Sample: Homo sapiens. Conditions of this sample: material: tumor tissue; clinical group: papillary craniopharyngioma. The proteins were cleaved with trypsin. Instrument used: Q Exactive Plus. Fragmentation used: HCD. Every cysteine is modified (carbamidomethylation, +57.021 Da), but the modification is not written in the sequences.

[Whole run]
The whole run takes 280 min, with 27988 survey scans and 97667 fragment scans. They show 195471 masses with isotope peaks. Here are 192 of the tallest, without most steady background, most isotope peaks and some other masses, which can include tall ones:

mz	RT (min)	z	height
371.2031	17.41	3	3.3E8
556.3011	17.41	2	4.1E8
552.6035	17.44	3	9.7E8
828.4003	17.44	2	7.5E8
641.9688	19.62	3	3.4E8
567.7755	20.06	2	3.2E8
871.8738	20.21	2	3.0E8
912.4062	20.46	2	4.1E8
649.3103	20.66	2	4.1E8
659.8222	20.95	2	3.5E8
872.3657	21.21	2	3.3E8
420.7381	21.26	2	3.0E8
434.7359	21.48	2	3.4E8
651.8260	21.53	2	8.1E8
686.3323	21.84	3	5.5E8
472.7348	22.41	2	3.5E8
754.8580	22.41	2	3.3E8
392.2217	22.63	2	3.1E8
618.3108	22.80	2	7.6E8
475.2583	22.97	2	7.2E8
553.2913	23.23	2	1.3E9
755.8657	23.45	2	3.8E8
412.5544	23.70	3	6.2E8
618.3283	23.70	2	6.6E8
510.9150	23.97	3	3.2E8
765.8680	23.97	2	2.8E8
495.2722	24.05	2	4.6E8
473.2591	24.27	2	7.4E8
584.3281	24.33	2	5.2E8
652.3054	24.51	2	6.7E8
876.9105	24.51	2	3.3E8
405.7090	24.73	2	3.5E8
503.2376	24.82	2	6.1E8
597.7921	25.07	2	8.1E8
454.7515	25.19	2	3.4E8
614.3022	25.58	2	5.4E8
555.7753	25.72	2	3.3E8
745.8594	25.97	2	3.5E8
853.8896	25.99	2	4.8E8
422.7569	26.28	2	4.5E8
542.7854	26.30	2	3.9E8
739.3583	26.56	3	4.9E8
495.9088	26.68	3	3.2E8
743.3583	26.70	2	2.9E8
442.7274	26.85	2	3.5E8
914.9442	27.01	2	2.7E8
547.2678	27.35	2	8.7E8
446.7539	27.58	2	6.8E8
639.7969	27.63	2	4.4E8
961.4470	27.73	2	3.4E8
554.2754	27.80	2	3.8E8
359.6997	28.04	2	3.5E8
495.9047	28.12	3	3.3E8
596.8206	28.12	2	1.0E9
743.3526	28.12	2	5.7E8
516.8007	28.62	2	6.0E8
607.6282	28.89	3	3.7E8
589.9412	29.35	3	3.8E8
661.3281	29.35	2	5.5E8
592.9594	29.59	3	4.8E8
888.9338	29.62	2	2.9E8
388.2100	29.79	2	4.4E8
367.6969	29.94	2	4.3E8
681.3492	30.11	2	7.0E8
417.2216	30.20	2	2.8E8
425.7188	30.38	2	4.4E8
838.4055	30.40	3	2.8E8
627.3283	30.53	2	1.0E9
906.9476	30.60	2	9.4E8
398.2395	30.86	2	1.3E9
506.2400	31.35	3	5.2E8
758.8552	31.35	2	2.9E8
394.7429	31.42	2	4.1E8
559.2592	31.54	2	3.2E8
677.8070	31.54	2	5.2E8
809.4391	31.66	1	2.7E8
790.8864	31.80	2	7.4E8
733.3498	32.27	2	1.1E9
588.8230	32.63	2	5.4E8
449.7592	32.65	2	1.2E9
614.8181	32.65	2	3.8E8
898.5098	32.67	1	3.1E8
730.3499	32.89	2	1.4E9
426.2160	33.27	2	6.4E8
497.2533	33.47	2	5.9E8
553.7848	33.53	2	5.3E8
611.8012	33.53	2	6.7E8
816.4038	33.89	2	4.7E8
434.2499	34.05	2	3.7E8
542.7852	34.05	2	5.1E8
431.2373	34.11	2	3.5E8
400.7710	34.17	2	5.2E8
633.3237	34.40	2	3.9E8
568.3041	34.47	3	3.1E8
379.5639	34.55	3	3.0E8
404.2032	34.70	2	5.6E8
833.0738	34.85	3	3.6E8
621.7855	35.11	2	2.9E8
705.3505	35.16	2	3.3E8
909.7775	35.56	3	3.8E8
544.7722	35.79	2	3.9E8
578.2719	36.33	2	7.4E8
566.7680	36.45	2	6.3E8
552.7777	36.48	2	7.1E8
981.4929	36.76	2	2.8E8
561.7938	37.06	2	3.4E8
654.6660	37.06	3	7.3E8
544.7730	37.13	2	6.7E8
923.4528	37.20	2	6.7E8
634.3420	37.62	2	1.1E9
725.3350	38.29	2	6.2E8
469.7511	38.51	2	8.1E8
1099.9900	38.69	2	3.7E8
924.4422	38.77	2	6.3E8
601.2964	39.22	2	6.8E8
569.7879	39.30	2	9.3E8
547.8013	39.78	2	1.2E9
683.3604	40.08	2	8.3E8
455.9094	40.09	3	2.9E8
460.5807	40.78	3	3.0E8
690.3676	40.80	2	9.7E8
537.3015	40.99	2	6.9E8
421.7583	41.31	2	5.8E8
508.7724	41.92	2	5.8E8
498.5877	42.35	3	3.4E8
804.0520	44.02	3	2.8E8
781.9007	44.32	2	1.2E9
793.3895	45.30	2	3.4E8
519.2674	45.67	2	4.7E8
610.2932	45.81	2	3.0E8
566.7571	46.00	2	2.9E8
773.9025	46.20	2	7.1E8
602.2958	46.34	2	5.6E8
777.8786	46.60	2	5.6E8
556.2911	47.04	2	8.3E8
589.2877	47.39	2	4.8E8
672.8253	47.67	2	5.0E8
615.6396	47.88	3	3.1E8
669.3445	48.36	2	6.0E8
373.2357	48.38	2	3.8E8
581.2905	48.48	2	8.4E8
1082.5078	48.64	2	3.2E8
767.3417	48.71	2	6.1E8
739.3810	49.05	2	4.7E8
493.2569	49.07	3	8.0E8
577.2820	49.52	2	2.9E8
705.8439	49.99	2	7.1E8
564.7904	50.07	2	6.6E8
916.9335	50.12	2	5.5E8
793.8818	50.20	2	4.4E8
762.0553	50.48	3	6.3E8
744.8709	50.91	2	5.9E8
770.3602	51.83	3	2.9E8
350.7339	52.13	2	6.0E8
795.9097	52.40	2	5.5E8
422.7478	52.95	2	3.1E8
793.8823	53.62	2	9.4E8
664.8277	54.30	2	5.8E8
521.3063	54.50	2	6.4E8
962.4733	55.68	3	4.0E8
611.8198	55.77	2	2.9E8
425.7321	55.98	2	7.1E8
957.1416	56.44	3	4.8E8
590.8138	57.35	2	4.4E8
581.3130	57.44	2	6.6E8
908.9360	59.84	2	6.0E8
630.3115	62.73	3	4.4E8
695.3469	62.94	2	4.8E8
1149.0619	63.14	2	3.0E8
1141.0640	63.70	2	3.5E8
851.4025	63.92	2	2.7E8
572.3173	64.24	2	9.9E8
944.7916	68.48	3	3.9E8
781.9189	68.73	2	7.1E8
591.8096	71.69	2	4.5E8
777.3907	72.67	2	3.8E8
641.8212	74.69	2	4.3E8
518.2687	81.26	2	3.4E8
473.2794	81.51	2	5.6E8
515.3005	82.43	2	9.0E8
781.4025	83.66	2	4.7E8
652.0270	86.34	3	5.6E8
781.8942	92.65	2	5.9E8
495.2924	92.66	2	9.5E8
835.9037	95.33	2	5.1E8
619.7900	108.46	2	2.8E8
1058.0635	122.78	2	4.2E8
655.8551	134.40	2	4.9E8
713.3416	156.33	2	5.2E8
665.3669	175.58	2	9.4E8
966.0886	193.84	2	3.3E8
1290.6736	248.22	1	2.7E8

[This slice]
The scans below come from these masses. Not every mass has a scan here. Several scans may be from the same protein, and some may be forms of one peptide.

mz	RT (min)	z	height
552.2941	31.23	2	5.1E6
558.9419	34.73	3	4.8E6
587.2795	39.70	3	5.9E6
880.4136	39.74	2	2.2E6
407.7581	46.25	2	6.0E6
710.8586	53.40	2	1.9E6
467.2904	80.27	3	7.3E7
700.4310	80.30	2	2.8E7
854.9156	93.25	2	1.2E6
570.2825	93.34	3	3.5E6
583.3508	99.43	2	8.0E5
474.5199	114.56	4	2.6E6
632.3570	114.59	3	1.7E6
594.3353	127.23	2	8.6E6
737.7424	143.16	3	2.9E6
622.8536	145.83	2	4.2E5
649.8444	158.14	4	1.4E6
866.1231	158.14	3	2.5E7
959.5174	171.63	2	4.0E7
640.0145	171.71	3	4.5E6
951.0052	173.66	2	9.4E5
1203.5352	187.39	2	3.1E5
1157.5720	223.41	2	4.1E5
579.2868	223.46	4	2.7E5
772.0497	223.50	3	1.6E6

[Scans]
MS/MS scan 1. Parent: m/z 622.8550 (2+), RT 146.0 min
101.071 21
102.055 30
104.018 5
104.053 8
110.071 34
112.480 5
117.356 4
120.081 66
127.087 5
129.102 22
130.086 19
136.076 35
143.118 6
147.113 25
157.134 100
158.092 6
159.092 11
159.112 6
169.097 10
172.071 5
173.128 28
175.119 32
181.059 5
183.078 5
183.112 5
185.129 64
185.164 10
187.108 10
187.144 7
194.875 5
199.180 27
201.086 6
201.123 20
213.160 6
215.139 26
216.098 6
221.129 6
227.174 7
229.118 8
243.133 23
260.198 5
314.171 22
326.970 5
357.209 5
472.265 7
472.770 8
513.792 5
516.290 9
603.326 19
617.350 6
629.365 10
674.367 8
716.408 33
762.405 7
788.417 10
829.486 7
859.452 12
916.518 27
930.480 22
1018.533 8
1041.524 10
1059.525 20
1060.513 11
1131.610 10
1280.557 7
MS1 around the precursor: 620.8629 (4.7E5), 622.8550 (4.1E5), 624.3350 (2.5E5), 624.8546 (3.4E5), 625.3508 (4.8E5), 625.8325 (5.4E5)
Peak identities:
| m/z | ion |
|---|---|
| 101.07 | immonium Q |
| 102.06 | immonium E |
| 158.09 | y1-NH3 |
| 159.09 | immonium W |
| 173.13 | a2 |
| 175.12 | y1 |
| 183.11 | b2-H2O |
| 201.12 | b2 |
| 513.79 | y8-H2O(2+) |
| 603.33 | y4 |
| 716.41 | y5 |
| 829.49 | y6 |
| 916.52 | y7 |
| 1131.61 | y9 |
Sequence: LSQSLLELWR
Estimated probability: 99%
From: ATP-dependent RNA helicase DHX30 (DHX30, Q7L2E3)

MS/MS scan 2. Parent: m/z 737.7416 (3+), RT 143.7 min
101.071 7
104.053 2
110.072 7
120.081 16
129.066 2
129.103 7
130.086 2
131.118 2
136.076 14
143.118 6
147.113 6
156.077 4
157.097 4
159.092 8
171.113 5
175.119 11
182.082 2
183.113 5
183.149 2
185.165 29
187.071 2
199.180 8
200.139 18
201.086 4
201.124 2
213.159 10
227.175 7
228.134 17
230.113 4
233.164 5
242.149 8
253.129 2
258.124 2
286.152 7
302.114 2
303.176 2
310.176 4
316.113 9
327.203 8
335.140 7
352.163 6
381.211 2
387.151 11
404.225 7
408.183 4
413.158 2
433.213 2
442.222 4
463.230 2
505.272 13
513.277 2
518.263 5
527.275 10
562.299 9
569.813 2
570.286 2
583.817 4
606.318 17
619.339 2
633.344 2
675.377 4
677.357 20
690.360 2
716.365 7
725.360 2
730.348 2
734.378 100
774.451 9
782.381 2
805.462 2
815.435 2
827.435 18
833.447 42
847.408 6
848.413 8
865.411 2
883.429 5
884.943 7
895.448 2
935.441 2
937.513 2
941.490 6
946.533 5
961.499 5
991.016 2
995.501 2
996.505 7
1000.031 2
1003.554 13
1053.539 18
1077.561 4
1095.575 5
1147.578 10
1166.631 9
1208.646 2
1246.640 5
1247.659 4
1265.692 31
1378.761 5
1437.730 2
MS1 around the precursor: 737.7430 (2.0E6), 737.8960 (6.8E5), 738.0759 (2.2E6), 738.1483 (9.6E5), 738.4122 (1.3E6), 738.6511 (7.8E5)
Peak identities:
| m/z | ion |
|---|---|
| 101.07 | immonium Q |
| 110.07 | immonium H |
| 129.07 | internal GA |
| 129.10 | internal VG-CO |
| 136.08 | immonium Y |
| 143.12 | internal LG-CO |
| 157.10 | internal VG |
| 171.11 | internal LG |
| 175.12 | y1 |
| 185.17 | a2 |
| 213.16 | b2 |
| 228.13 | internal VGA |
| 230.11 | internal TQ |
| 286.15 | y2-NH3 |
| 303.18 | y2 |
| 327.20 | internal GIVG |
| 352.16 | internal DHV |
| 404.23 | y3 |
| 463.23 | internal PIDH |
| 505.27 | y4 |
| 562.30 | internal PIDHV |
| 606.32 | y5 |
| 633.34 | b12(2+) |
| 675.38 | b6 |
| 677.36 | y6 |
| 716.37 | y7-H2O |
| 725.36 | internal PIDHVY |
| 734.38 | y7 |
| 774.45 | b7 |
| 815.44 | y8-H2O |
| 833.45 | y8 |
| 937.51 | b8 |
| 946.53 | y9 |
| 991.02 | y19-H2O(2+) |
| 1000.03 | y19(2+) |
| 1003.55 | y10 |
| 1077.56 | b10-H2O |
| 1095.58 | b10 |
| 1208.65 | b11 |
| 1247.66 | b12-H2O |
| 1265.69 | b12 |
| 1378.76 | b13 |
Sequence: VLPIDHVYGTLGIVGATTTQR
Estimated probability: 99%
From: Periostin (POSTN, Q15063)

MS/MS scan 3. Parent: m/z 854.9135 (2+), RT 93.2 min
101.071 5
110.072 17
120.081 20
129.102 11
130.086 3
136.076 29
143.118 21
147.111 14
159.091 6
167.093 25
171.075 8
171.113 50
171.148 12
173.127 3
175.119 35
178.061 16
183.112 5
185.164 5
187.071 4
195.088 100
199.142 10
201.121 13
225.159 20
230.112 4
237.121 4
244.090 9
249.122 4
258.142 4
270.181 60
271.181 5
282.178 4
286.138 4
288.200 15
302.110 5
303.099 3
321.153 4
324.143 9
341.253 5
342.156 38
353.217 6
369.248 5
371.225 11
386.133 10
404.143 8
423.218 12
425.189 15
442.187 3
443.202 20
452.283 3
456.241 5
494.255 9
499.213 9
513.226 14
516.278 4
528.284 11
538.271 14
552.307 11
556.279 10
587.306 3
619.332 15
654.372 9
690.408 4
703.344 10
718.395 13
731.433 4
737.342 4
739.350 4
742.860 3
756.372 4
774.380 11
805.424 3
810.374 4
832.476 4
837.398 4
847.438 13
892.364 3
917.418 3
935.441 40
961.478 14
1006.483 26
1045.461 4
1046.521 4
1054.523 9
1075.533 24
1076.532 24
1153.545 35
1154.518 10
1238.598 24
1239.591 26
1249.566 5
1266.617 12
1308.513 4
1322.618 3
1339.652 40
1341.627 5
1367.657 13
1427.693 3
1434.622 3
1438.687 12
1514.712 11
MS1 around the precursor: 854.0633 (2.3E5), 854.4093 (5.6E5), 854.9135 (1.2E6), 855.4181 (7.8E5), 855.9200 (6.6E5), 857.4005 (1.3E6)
Peak identities:
| m/z | ion |
|---|---|
| 110.07 | immonium H |
| 120.08 | immonium F |
| 129.10 | y1-H2O |
| 130.09 | y1-NH3 |
| 147.11 | y1 |
| 167.09 | a2 |
| 195.09 | b2 |
| 258.14 | y2-H2O |
| 324.14 | b3-H2O |
| 342.16 | b3 |
| 423.22 | y3 |
| 425.19 | b4-H2O |
| 442.19 | internal PTNE |
| 443.20 | b4 |
| 494.26 | y4 |
| 513.23 | internal PTNEA |
| 538.27 | b5-H2O |
| 556.28 | b5 |
| 703.34 | b6 |
| 737.34 | y6 |
| 756.37 | b7-H2O |
| 774.38 | b7 |
| 917.42 | y8-H2O |
| 935.44 | y8 |
| 1006.48 | y9 |
| 1153.55 | y10 |
| 1266.62 | y11 |
| 1367.66 | y12 |
| 1514.71 | y13 |
Sequence: GHFTLFAPTNEAFEK
Estimated probability: 90%
From: Periostin (POSTN, Q15063)

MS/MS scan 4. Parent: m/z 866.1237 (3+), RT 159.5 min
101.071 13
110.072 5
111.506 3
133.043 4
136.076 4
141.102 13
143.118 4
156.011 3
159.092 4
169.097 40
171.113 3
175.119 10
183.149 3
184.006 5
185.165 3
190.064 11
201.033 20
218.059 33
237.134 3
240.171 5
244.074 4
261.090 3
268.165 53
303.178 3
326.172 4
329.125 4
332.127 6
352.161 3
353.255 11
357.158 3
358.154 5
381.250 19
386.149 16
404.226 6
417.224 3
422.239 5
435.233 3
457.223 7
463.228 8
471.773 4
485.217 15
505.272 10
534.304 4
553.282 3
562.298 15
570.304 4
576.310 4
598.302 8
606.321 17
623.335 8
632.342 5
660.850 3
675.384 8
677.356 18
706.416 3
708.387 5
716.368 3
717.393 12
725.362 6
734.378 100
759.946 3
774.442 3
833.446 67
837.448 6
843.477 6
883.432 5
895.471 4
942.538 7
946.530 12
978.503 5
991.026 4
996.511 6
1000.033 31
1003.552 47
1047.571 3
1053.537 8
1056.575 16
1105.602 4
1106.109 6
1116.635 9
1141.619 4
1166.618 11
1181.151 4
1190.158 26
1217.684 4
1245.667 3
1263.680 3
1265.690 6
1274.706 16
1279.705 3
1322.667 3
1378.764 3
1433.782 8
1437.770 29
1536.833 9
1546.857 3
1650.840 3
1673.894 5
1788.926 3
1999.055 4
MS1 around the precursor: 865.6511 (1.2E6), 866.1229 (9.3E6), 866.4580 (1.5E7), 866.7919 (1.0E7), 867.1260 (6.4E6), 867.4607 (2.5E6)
Against scan 2, the neutral mass is about 385.15 Da heavier. Recurring here: scan 2's y4, y5, y6, y7, y8, y9, y10 and y19(2+). Shifted by that mass: scan 2's b2 to 598.30 (b6 here), b12 to 1650.84 (b16 here).
Peak identities:
| m/z | ion |
|---|---|
| 101.07 | immonium Q |
| 110.07 | immonium H |
| 133.04 | immonium C(cam) |
| 136.08 | immonium Y |
| 141.10 | internal PA-CO |
| 143.12 | internal AV-CO |
| 169.10 | internal PA |
| 171.11 | internal AV |
| 175.12 | y1 |
| 190.06 | a2 |
| 218.06 | b2 |
| 237.13 | internal HV |
| 268.17 | internal PAV |
| 303.18 | y2 |
| 326.17 | internal PID |
| 329.13 | internal CPA |
| 352.16 | internal DHV |
| 358.15 | a4 |
| 381.25 | internal PAVL |
| 386.15 | b4 |
| 404.23 | y3 |
| 417.22 | y8(2+) |
| 457.22 | a5 |
| 463.23 | internal PIDH |
| 485.22 | b5 |
| 505.27 | y4 |
| 562.30 | internal PIDHV |
| 570.30 | a6 |
| 598.30 | b6 |
| 606.32 | y5 |
| 677.36 | y6 |
| 716.37 | y7-H2O |
| 725.36 | internal PIDHVY |
| 734.38 | y7 |
| 833.45 | y8 |
| 837.45 | y16(2+) |
| 946.53 | y9 |
| 991.03 | y19-H2O(2+) |
| 1000.03 | y19(2+) |
| 1003.55 | y10 |
| 1047.57 | y20-H2O(2+) |
| 1056.58 | y20(2+) |
| 1106.11 | y21(2+) |
| 1116.64 | y11 |
| 1141.62 | y22(2+) |
| 1181.15 | y23-H2O(2+) |
| 1190.16 | y23(2+) |
| 1217.68 | y12 |
| 1274.71 | y13 |
| 1437.77 | y14 |
| 1536.83 | y15 |
| 1650.84 | b16 |
| 1673.89 | y16 |
| 1788.93 | y17 |
| 1999.06 | y19 |
Sequence: GCPAVLPIDHVYGTLGIVGATTTQR
Estimated probability: 99%
From: Periostin (POSTN, Q15063)

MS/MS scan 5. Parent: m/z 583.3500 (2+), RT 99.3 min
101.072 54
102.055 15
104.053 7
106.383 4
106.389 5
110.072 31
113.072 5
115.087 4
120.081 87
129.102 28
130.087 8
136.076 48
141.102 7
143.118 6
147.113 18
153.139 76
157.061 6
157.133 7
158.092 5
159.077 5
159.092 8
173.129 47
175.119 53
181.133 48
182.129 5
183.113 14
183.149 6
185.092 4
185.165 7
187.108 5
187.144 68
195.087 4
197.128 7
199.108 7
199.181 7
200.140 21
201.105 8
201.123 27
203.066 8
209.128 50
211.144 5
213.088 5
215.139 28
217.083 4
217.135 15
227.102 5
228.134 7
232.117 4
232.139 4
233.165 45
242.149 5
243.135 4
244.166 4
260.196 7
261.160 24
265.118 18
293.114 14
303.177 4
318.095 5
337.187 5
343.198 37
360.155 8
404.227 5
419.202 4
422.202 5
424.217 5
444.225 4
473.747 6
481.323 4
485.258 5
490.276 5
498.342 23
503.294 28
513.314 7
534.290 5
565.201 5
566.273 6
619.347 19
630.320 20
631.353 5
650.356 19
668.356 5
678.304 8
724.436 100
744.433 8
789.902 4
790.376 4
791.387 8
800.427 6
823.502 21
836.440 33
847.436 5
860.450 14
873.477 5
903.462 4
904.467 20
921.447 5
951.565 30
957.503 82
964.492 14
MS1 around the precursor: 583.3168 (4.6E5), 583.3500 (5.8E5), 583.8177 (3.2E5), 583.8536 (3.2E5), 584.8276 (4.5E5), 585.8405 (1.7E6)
Peak identities:
| m/z | ion |
|---|---|
| 101.07 | immonium Q |
| 102.06 | immonium E |
| 158.09 | y1-NH3 |
| 175.12 | y1 |
| 187.14 | a2 |
| 197.13 | b2-H2O |
| 215.14 | b2 |
| 343.20 | b3 |
| 498.34 | y4 |
| 650.36 | b6-H2O |
| 668.36 | b6 |
| 724.44 | y6 |
| 823.50 | y7 |
| 951.57 | y8 |
Sequence: TIQVPEPILR
Estimated probability: 98%
From: ATP-dependent RNA helicase DHX30 (DHX30, Q7L2E3)

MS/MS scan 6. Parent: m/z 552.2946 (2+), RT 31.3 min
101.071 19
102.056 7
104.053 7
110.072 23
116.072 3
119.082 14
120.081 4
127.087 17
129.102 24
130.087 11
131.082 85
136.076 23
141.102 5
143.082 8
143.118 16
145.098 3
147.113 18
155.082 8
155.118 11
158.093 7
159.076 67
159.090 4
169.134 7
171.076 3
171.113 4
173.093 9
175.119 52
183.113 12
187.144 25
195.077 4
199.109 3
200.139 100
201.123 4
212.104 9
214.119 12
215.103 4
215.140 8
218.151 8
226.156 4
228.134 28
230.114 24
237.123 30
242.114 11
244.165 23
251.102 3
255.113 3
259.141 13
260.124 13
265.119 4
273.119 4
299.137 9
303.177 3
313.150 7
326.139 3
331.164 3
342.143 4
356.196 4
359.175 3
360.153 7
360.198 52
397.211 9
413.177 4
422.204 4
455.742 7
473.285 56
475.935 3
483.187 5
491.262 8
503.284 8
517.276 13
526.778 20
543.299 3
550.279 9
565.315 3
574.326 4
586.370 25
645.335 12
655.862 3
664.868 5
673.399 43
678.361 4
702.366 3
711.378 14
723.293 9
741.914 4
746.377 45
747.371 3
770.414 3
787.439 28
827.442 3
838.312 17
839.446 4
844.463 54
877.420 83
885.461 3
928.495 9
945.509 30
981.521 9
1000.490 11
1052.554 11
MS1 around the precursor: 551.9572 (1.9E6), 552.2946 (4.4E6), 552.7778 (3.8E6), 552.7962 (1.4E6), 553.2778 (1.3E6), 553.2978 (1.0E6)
Peak identities:
| m/z | ion |
|---|---|
| 101.07 | immonium Q |
| 131.08 | a2 |
| 158.09 | y1-NH3 |
| 159.08 | b2 |
| 175.12 | y1 |
| 212.10 | internal ATG-H2O |
| 230.11 | internal ATG |
| 242.11 | b3-H2O |
| 260.12 | b3 |
| 273.12 | internal TGN |
| 299.14 | b4-H2O |
| 303.18 | y2 |
| 360.15 | internal TGNS |
| 360.20 | y3 |
| 413.18 | b5-H2O |
| 473.29 | y4 |
| 586.37 | y5 |
| 673.40 | y6 |
| 770.41 | y7-NH3 |
| 787.44 | y7 |
| 827.44 | y8-NH3 |
| 844.46 | y8 |
| 928.50 | y9-NH3 |
| 945.51 | y9 |
Sequence: SATGNSILGQR
Estimated probability: 99%
From: GTPase IMAP family member 1 (GIMAP1, Q8WWP7)
Likely also present: NIMTQNVER, charge 2, m/z 552.78; its peaks: b2 228.13, b3 359.18, y4 517.28, y5 645.34, y6 746.38, y7 877.42

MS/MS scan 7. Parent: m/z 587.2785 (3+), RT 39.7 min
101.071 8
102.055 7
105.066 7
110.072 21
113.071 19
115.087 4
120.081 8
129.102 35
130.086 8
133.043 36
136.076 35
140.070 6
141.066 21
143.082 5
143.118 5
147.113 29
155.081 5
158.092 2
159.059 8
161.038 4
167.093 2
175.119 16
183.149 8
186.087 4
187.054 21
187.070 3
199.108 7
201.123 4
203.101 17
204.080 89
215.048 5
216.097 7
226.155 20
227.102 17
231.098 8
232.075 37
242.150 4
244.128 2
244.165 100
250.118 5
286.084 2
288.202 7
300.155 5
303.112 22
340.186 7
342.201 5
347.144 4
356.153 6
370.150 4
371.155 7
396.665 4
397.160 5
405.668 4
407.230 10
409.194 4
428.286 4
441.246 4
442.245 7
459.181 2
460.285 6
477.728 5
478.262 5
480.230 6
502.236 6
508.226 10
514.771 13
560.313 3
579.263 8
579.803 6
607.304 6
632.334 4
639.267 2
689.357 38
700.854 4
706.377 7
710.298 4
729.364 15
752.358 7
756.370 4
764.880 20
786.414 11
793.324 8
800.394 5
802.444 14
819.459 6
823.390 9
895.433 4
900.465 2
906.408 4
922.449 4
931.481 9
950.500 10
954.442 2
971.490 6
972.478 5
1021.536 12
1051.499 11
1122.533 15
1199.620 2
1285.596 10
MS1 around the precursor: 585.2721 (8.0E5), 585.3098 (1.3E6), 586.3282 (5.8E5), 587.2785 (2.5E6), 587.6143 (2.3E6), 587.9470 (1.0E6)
Peak identities:
| m/z | ion |
|---|---|
| 101.07 | immonium Q |
| 102.06 | immonium E |
| 110.07 | immonium H |
| 115.09 | internal AA-CO |
| 129.10 | y1-H2O |
| 130.09 | y1-NH3 |
| 133.04 | a1 |
| 136.08 | immonium Y |
| 143.08 | internal AA |
| 147.11 | y1 |
| 158.09 | internal GQ-CO |
| 186.09 | internal GQ |
| 204.08 | a2 |
| 226.16 | y2-H2O |
| 232.08 | b2 |
| 244.17 | y2 |
| 300.16 | internal VEA |
| 303.11 | b3 |
| 342.20 | internal IVE |
| 370.15 | b8(2+) |
| 396.67 | b9-H2O(2+) |
| 397.16 | b9-NH3(2+) |
| 405.67 | b9(2+) |
| 407.23 | y3 |
| 478.26 | y4 |
| 579.80 | y10(2+) |
| 607.30 | y5 |
| 700.85 | y13(2+) |
| 706.38 | y6 |
| 729.36 | y14(2+) |
| 756.37 | y15-NH3(2+) |
| 764.88 | y15(2+) |
| 800.39 | y16(2+) |
| 819.46 | y7 |
| 950.50 | y8 |
| 1021.54 | y9 |
Sequence: CAAGGQGHAMIVEAYPK
Estimated probability: 99%
From: Trifunctional enzyme subunit beta, mitochondrial (HADHB, P55084)

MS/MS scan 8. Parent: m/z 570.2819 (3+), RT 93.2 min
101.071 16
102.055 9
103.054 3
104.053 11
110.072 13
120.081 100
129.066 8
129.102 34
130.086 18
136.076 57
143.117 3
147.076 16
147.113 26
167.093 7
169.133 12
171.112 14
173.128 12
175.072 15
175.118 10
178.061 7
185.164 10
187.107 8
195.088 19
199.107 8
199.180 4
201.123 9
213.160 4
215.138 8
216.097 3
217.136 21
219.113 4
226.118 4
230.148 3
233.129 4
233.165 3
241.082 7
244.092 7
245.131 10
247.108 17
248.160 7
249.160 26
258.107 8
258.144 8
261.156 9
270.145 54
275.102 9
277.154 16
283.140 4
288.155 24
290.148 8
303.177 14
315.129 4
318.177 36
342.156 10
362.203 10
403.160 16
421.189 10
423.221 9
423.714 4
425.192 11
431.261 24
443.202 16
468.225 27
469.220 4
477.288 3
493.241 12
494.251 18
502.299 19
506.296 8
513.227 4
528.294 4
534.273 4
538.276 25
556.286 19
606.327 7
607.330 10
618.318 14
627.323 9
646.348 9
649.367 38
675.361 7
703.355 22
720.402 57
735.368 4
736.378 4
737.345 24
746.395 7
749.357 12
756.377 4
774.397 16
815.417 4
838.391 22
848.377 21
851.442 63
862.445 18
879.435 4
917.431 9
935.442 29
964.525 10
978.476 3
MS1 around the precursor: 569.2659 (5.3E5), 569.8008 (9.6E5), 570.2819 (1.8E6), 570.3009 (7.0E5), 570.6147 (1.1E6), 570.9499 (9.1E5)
The same neutral mass as scan 3, in a different charge state and at about the same time. Recurring here: that scan's b4, b5, b6, b7, y1, y3, y6 and y8.
Peak identities:
| m/z | ion |
|---|---|
| 102.06 | immonium E |
| 110.07 | immonium H |
| 120.08 | immonium F |
| 129.10 | y1-H2O |
| 130.09 | y1-NH3 |
| 147.11 | y1 |
| 167.09 | a2 |
| 195.09 | b2 |
| 258.14 | y2-H2O |
| 270.15 | internal APT |
| 315.13 | internal NEA |
| 342.16 | b3 |
| 423.22 | y3 |
| 425.19 | b4-H2O |
| 443.20 | b4 |
| 468.23 | y8(2+) |
| 513.23 | internal PTNEA |
| 528.29 | a5 |
| 538.28 | b5-H2O |
| 556.29 | b5 |
| 675.36 | a6 |
| 703.36 | b6 |
| 737.35 | y6 |
| 746.40 | a7 |
| 749.36 | y13-NH3(2+) |
| 756.38 | b7-H2O |
| 774.40 | b7 |
| 838.39 | y7 |
| 917.43 | y8-H2O |
| 935.44 | y8 |
Sequence: GHFTLFAPTNEAFEK
Estimated probability: 99%
From: Periostin (POSTN, Q15063)

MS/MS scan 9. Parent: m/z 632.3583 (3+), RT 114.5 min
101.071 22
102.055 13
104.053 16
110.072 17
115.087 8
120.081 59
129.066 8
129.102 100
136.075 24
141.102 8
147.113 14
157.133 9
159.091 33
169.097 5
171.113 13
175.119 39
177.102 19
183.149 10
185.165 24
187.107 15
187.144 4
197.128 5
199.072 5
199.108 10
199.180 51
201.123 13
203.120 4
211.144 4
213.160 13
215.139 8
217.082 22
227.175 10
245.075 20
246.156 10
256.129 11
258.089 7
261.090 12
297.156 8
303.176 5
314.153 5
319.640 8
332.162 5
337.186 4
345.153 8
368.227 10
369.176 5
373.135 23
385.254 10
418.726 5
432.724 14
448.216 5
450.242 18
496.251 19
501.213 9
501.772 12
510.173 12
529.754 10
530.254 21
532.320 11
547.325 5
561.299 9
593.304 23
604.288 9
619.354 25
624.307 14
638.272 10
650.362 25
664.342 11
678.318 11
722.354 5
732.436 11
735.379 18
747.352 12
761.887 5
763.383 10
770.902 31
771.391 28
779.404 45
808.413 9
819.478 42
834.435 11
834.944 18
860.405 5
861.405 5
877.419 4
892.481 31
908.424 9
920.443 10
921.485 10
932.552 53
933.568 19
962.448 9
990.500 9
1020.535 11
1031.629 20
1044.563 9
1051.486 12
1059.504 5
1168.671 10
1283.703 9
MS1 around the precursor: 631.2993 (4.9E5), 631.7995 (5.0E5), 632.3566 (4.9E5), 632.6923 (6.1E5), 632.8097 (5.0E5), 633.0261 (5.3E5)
Peak identities:
| m/z | ion |
|---|---|
| 110.07 | immonium H |
| 120.08 | immonium F |
| 175.12 | y1 |
| 199.18 | a2 |
| 227.18 | b2 |
| 368.23 | y3-NH3 |
| 385.25 | y3 |
| 432.72 | b7(2+) |
| 501.21 | internal KPCN(+0.98) |
| 510.17 | internal PCN(+0.98)H |
| 532.32 | y4 |
| 619.35 | y5 |
| 732.44 | y6 |
| 761.89 | y13-H2O(2+) |
| 770.90 | y13(2+) |
| 819.48 | y7 |
| 834.94 | y14(2+) |
| 932.55 | y8 |
| 1031.63 | y9 |
| 1168.67 | y10 |
| 1283.70 | y11 |
Sequence: IIKPCN(+0.98)HVLSLSFPIR
Estimated probability: 95%
From: Glutamate dehydrogenase 1, mitochondrial (GLUD1, P00367) (or a close relative)

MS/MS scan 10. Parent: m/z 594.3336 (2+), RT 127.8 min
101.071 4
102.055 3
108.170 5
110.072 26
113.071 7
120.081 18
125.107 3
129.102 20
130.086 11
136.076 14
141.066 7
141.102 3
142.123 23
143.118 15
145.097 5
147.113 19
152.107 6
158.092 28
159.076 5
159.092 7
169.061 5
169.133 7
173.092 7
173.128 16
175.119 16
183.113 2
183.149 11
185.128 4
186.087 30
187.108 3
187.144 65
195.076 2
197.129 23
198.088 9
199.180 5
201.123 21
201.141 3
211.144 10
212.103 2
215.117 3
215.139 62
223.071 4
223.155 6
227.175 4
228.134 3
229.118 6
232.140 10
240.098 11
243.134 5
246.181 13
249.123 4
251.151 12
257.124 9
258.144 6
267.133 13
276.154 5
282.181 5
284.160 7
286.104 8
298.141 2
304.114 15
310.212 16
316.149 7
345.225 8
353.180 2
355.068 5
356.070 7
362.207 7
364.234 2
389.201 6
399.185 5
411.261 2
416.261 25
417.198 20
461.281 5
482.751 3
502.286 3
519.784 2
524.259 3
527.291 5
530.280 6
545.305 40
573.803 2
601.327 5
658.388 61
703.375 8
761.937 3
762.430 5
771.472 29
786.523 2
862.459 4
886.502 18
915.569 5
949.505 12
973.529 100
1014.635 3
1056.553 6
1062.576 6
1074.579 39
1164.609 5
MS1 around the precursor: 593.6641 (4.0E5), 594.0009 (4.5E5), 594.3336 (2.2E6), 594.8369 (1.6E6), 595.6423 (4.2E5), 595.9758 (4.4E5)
Peak identities:
| m/z | ion |
|---|---|
| 102.06 | immonium E |
| 158.09 | y1-NH3 |
| 175.12 | y1 |
| 185.13 | internal AL |
| 187.14 | a2 |
| 197.13 | b2-H2O |
| 199.18 | internal IL-CO |
| 201.12 | internal DI-CO |
| 215.12 | y2-NH3 |
| 215.14 | b2 |
| 227.18 | internal IL |
| 229.12 | internal DI |
| 232.14 | y2 |
| 243.13 | internal LE |
| 284.16 | b3-H2O |
| 286.10 | internal TSD-H2O |
| 298.14 | internal SDI-H2O |
| 304.11 | internal TSD |
| 316.15 | internal SDI |
| 345.23 | y3 |
| 389.20 | a4 |
| 399.19 | b4-H2O |
| 416.26 | y4 |
| 417.20 | b4 |
| 502.29 | a5 |
| 527.29 | y5-H2O |
| 530.28 | b5 |
| 545.31 | y5 |
| 658.39 | y6 |
| 771.47 | y7 |
| 886.50 | y8 |
| 973.53 | y9 |
| 1074.58 | y10 |
Sequence: ITSDILEALGR
Estimated probability: 99%
From: Periostin (POSTN, Q15063)

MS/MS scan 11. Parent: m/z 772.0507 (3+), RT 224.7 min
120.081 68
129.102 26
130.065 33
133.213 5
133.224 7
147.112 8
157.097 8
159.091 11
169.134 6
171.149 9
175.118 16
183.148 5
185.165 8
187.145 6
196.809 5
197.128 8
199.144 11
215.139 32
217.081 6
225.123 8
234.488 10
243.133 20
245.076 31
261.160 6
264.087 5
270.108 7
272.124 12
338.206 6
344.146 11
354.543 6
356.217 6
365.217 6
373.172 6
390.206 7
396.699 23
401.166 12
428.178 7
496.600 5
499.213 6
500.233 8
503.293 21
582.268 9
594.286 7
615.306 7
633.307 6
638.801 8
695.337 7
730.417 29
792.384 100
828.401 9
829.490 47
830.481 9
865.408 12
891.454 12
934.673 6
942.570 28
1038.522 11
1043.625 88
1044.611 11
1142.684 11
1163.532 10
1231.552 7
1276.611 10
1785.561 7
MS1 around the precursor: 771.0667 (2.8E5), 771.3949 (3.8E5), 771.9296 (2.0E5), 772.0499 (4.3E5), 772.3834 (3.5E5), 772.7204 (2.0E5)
Peak identities:
| m/z | ion |
|---|---|
| 120.08 | immonium F |
| 129.10 | y1-H2O |
| 147.11 | y1 |
| 159.09 | immonium W |
| 215.14 | a2 |
| 225.12 | b2-H2O |
| 243.13 | b2 |
| 338.21 | b3-H2O |
| 356.22 | b3 |
| 365.22 | y3 |
| 396.70 | y7(2+) |
| 428.18 | internal PTND |
| 499.21 | internal PTNDA |
| 594.29 | y5 |
| 695.34 | y6 |
| 792.38 | y7 |
| 865.41 | y15(2+) |
| 891.45 | y8 |
| 1038.52 | y9 |
| 1163.53 | b10 |
| 1276.61 | b11 |
Sequence: ELLTQPGDWTLFVPTNDAFK with a sodium ion in place of a proton (+21.982 Da); the site is not settled
Estimated probability: 90%
From: Periostin (POSTN, Q15063)

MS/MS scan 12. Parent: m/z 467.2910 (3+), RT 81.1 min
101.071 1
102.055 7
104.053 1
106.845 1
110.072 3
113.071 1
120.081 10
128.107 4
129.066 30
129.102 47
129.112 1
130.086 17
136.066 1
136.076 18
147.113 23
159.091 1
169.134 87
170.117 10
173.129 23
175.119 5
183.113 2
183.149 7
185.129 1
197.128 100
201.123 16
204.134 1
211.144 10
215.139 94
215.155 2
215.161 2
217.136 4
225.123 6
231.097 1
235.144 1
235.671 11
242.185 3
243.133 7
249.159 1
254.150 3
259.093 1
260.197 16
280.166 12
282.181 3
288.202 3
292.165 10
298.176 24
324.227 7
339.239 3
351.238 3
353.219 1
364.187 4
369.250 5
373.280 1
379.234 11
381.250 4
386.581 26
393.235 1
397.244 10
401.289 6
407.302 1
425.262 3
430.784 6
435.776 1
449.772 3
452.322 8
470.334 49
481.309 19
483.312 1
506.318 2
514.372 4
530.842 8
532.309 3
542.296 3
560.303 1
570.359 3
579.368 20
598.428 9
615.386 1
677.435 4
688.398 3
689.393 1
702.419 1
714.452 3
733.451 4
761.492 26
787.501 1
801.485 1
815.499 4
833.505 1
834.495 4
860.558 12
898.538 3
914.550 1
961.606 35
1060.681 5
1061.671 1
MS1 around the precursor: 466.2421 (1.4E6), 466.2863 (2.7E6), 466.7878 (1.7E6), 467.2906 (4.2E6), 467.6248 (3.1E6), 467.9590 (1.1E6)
Peak identities:
| m/z | ion |
|---|---|
| 102.06 | a1 |
| 129.10 | y1-H2O |
| 130.09 | y1-NH3 |
| 136.08 | immonium Y |
| 147.11 | y1 |
| 169.13 | internal PV-CO |
| 173.13 | internal VT-CO |
| 183.11 | internal VT-H2O |
| 183.15 | internal IP-CO |
| 197.13 | internal PV |
| 201.12 | internal VT |
| 211.14 | internal IP |
| 215.14 | a2 |
| 225.12 | b2-H2O |
| 235.67 | y4(2+) |
| 242.19 | y2-H2O |
| 243.13 | b2 |
| 260.20 | y2 |
| 280.17 | internal PVT-H2O |
| 292.17 | internal YK |
| 298.18 | internal PVT |
| 324.23 | internal PII |
| 339.24 | internal KPI |
| 364.19 | internal TVY |
| 373.28 | y3 |
| 381.25 | y6(2+) |
| 386.58 | y10(3+) |
| 397.24 | internal PVTV |
| 430.78 | y7(2+) |
| 452.32 | y4-H2O |
| 470.33 | y4 |
| 481.31 | y8(2+) |
| 530.84 | y9(2+) |
| 560.30 | internal PVTVY |
| 570.36 | y10-H2O(2+) |
| 579.37 | y10(2+) |
| 598.43 | y5 |
| 688.40 | internal PVTVYK |
| 761.49 | y6 |
| 860.56 | y7 |
| 961.61 | y8 |
| 1060.68 | y9 |
Sequence: EIPVTVYKPIIK
Estimated probability: 99%
From: a variant or close relative of Periostin (POSTN, Q15063)

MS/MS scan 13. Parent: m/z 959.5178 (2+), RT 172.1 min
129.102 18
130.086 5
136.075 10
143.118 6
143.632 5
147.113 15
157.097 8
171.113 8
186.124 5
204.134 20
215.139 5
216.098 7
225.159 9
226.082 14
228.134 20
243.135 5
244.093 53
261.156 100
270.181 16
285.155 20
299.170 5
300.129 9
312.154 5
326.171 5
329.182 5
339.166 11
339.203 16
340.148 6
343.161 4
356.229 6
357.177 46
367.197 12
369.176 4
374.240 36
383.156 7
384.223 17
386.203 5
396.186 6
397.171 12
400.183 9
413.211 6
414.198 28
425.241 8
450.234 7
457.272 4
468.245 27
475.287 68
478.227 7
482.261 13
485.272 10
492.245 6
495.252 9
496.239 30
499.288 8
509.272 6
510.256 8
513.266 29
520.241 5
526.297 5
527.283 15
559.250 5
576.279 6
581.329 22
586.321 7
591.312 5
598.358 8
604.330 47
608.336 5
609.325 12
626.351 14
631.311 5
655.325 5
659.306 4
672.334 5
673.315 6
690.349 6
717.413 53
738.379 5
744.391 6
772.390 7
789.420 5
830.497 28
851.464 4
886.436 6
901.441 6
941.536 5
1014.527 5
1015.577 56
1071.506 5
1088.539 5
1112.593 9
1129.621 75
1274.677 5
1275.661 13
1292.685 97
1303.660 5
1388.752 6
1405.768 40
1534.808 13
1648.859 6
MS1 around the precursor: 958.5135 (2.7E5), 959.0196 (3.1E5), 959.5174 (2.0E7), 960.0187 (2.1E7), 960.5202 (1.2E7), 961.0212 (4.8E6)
Peak identities:
| m/z | ion |
|---|---|
| 129.10 | a2 |
| 130.09 | y1-NH3 |
| 136.08 | immonium Y |
| 143.12 | internal GL-CO |
| 147.11 | y1 |
| 157.10 | b2 |
| 171.11 | internal GL |
| 186.12 | y2-H2O |
| 204.13 | y2 |
| 215.14 | internal TI |
| 216.10 | internal NE-CO |
| 226.08 | internal NE-H2O |
| 228.13 | internal LN |
| 243.14 | internal EL |
| 244.09 | internal NE |
| 261.16 | y3 |
| 270.18 | b3 |
| 285.16 | internal GLN |
| 299.17 | internal GQI |
| 300.13 | internal NGQ |
| 329.18 | internal TIGG |
| 339.17 | internal LNE-H2O |
| 356.23 | y4-H2O |
| 357.18 | internal LNE |
| 367.20 | b4-NH3 |
| 374.24 | y4 |
| 384.22 | b4 |
| 413.21 | internal NGQI |
| 414.20 | internal GLNE |
| 457.27 | y5-H2O |
| 475.29 | y5 |
| 485.27 | a5 |
| 495.25 | b5-H2O |
| 496.24 | b5-NH3 |
| 499.29 | y10-H2O(2+) |
| 513.27 | b5 |
| 520.24 | internal NELY |
| 586.32 | y6-H2O |
| 598.36 | a6 |
| 604.33 | y6 |
| 608.34 | b6-H2O |
| 609.33 | b6-NH3 |
| 626.35 | b6 |
| 717.41 | y7 |
| 772.39 | b7-NH3 |
| 789.42 | b7 |
| 830.50 | y8 |
| 886.44 | b8-NH3 |
| 941.54 | y9-NH3 |
| 1015.58 | y10 |
| 1071.51 | b10-NH3 |
| 1088.54 | b10 |
| 1112.59 | y11-NH3 |
| 1129.62 | y11 |
| 1274.68 | y12-H2O |
| 1275.66 | y12-NH3 |
| 1292.69 | y12 |
| 1388.75 | y13-NH3 |
| 1405.77 | y13 |
| 1534.81 | y14 |
| 1648.86 | y15 |
Sequence: VGLNELYNGQILETIGGK
Estimated probability: 99%
From: Periostin (POSTN, Q15063)

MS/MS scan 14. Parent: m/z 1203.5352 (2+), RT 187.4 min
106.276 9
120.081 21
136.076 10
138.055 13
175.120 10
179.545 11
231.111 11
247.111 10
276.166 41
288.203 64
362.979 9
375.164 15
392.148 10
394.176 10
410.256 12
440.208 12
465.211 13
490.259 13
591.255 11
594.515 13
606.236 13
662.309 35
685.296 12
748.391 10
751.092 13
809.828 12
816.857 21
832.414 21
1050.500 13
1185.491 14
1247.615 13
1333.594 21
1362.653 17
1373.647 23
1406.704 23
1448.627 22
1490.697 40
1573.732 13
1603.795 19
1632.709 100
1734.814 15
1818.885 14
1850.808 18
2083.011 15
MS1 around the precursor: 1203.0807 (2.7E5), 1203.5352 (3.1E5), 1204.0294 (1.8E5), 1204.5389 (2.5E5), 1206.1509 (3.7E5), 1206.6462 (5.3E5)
Peak identities:
| m/z | ion |
|---|---|
| 120.08 | immonium F |
| 136.08 | immonium Y |
| 175.12 | y1 |
| 288.20 | y2 |
| 375.16 | b4-H2O |
| 490.26 | y4 |
| 685.30 | b6-H2O |
| 816.86 | y14(2+) |
| 832.41 | y7 |
| 1333.59 | y11 |
| 1448.63 | y12 |
| 1632.71 | y14 |
| 1850.81 | y16 |
Sequence: GSFTYFAPSN(+0.98)EAWDNLDSDIR
Estimated probability: 90%
From: Periostin (POSTN, Q15063)

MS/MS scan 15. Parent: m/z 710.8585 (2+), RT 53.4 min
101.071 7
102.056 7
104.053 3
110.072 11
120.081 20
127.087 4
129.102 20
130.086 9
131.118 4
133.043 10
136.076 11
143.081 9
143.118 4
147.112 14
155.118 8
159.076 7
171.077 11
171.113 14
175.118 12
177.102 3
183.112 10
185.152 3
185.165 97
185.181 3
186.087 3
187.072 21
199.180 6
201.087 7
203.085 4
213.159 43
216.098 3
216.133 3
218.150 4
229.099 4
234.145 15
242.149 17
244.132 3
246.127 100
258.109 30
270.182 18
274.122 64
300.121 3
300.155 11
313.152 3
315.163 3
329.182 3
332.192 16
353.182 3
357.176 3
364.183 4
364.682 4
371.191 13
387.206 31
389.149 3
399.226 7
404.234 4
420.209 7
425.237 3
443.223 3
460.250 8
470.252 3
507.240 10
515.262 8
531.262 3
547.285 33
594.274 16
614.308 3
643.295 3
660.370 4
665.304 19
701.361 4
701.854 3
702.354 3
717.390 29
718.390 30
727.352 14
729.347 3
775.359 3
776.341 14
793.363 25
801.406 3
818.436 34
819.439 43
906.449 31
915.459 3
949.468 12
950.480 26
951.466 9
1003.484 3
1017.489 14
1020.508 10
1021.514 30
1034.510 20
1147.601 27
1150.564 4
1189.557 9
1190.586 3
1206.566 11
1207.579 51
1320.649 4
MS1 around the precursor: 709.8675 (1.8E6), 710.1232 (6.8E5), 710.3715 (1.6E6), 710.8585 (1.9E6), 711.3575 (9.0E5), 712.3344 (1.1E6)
Peak identities:
| m/z | ion |
|---|---|
| 101.07 | immonium Q |
| 102.06 | immonium E |
| 129.10 | y1-H2O |
| 130.09 | y1-NH3 |
| 133.04 | a1 |
| 147.11 | y1 |
| 216.13 | y2-H2O |
| 234.15 | y2 |
| 246.13 | a2 |
| 274.12 | b2 |
| 387.21 | b3 |
| 420.21 | y4 |
| 507.24 | y5 |
| 515.26 | b4 |
| 594.27 | y6 |
| 665.30 | y7 |
| 701.85 | prec-H2O(2+) |
| 702.35 | prec-NH3(2+) |
| 775.36 | y8-H2O |
| 776.34 | y8-NH3 |
| 793.36 | y8 |
| 906.45 | y9 |
| 1017.49 | y10-NH3 |
| 1034.51 | y10 |
| 1147.60 | y11 |
Sequence: CLLQIQASSGESK
Estimated probability: 99%
From: Mitochondrial carnitine/acylcarnitine carrier protein (SLC25A20, O43772)

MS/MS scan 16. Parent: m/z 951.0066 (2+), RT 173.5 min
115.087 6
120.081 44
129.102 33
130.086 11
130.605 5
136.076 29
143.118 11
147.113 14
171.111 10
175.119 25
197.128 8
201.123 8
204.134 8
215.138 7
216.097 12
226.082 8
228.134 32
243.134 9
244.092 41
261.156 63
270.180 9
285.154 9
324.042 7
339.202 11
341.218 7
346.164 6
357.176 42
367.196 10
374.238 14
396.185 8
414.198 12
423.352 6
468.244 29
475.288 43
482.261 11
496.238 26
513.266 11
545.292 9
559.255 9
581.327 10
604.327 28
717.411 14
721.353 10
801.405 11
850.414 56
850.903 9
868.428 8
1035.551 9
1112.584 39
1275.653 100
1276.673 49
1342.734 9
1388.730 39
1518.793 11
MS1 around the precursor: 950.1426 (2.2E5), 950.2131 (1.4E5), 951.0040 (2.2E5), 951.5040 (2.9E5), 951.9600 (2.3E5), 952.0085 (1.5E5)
Peak identities:
| m/z | ion |
|---|---|
| 129.10 | a2 |
| 130.09 | y1-NH3 |
| 136.08 | immonium Y |
| 143.12 | internal GL-CO |
| 147.11 | y1 |
| 171.11 | internal GL |
| 197.13 | internal TI-H2O |
| 204.13 | y2 |
| 215.14 | internal TI |
| 216.10 | internal NE-CO |
| 226.08 | internal NE-H2O |
| 228.13 | internal LN |
| 243.13 | internal EL |
| 244.09 | internal NE |
| 261.16 | y3 |
| 270.18 | b3 |
| 285.15 | internal GLN |
| 357.18 | internal LNE |
| 367.20 | b4-NH3 |
| 374.24 | y4 |
| 396.19 | internal N(-17.03)GQI |
| 414.20 | internal GLNE |
| 475.29 | y5 |
| 496.24 | b5-NH3 |
| 513.27 | b5 |
| 604.33 | y6 |
| 717.41 | y7 |
| 868.43 | b8-H2O |
| 1112.58 | y11 |
| 1275.65 | y12 |
| 1388.73 | y13 |
Sequence: VGLNELYN(-17.03)GQILETIGGK
Estimated probability: 45%
Other possibilities: VGLNELYNGQ(-17.03)ILETIGGK (30%); other (25%)
From: Periostin (POSTN, Q15063), if the peptide is right

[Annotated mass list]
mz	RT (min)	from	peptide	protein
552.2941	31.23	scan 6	SATGNSILGQR	GIMAP1
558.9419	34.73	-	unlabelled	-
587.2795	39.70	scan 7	CAAGGQGHAMIVEAYPK	HADHB
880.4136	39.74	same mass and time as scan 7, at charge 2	CAAGGQGHAMIVEAYPK	HADHB
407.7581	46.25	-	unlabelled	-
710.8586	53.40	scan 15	CLLQIQASSGESK	SLC25A20
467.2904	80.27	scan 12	EIPVTVYKPIIK	a variant or close relative of POSTN
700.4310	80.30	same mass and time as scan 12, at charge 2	EIPVTVYKPIIK	a variant or close relative of POSTN
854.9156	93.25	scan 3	GHFTLFAPTNEAFEK	POSTN
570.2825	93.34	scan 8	GHFTLFAPTNEAFEK	POSTN
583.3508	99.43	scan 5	TIQVPEPILR	DHX30
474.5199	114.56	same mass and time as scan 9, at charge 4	IIKPCN(+0.98)HVLSLSFPIR	GLUD1 (or a close relative)
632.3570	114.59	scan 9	IIKPCN(+0.98)HVLSLSFPIR	GLUD1 (or a close relative)
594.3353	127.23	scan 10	ITSDILEALGR	POSTN
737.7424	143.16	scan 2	VLPIDHVYGTLGIVGATTTQR	POSTN
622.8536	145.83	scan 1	LSQSLLELWR	DHX30
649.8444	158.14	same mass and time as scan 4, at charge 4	GCPAVLPIDHVYGTLGIVGATTTQR	POSTN
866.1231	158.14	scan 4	GCPAVLPIDHVYGTLGIVGATTTQR	POSTN
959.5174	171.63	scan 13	VGLNELYNGQILETIGGK	POSTN
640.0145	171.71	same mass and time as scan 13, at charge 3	VGLNELYNGQILETIGGK	POSTN
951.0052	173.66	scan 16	VGLNELYN(-17.03)GQILETIGGK (only a guess)	POSTN, if the peptide is right
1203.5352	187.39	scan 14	GSFTYFAPSN(+0.98)EAWDNLDSDIR	POSTN
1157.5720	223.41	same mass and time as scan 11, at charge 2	ELLTQPGDWTLFVPTNDAFK, carrying a sodium ion in place of a proton (+21.982 Da) at an undetermined site	POSTN
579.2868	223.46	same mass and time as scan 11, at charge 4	ELLTQPGDWTLFVPTNDAFK + a sodium ion in place of a proton (+21.982 Da) (site open)	POSTN
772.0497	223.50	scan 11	ELLTQPGDWTLFVPTNDAFK, carrying a sodium ion in place of a proton (+21.982 Da) at an undetermined site	POSTN

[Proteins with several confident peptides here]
- Scans 1 and 5: 2 peptides of ATP-dependent RNA helicase DHX30 (DHX30, Q7L2E3). These scans cover residues 347-356 and 413-422 of its 1194 residues.
- Scans 2, 3, 4, 8, 10, 11, 12, 13 and 14: 8 peptides of Periostin (POSTN, Q15063) or of its close relatives. Scan 16 may belong here too.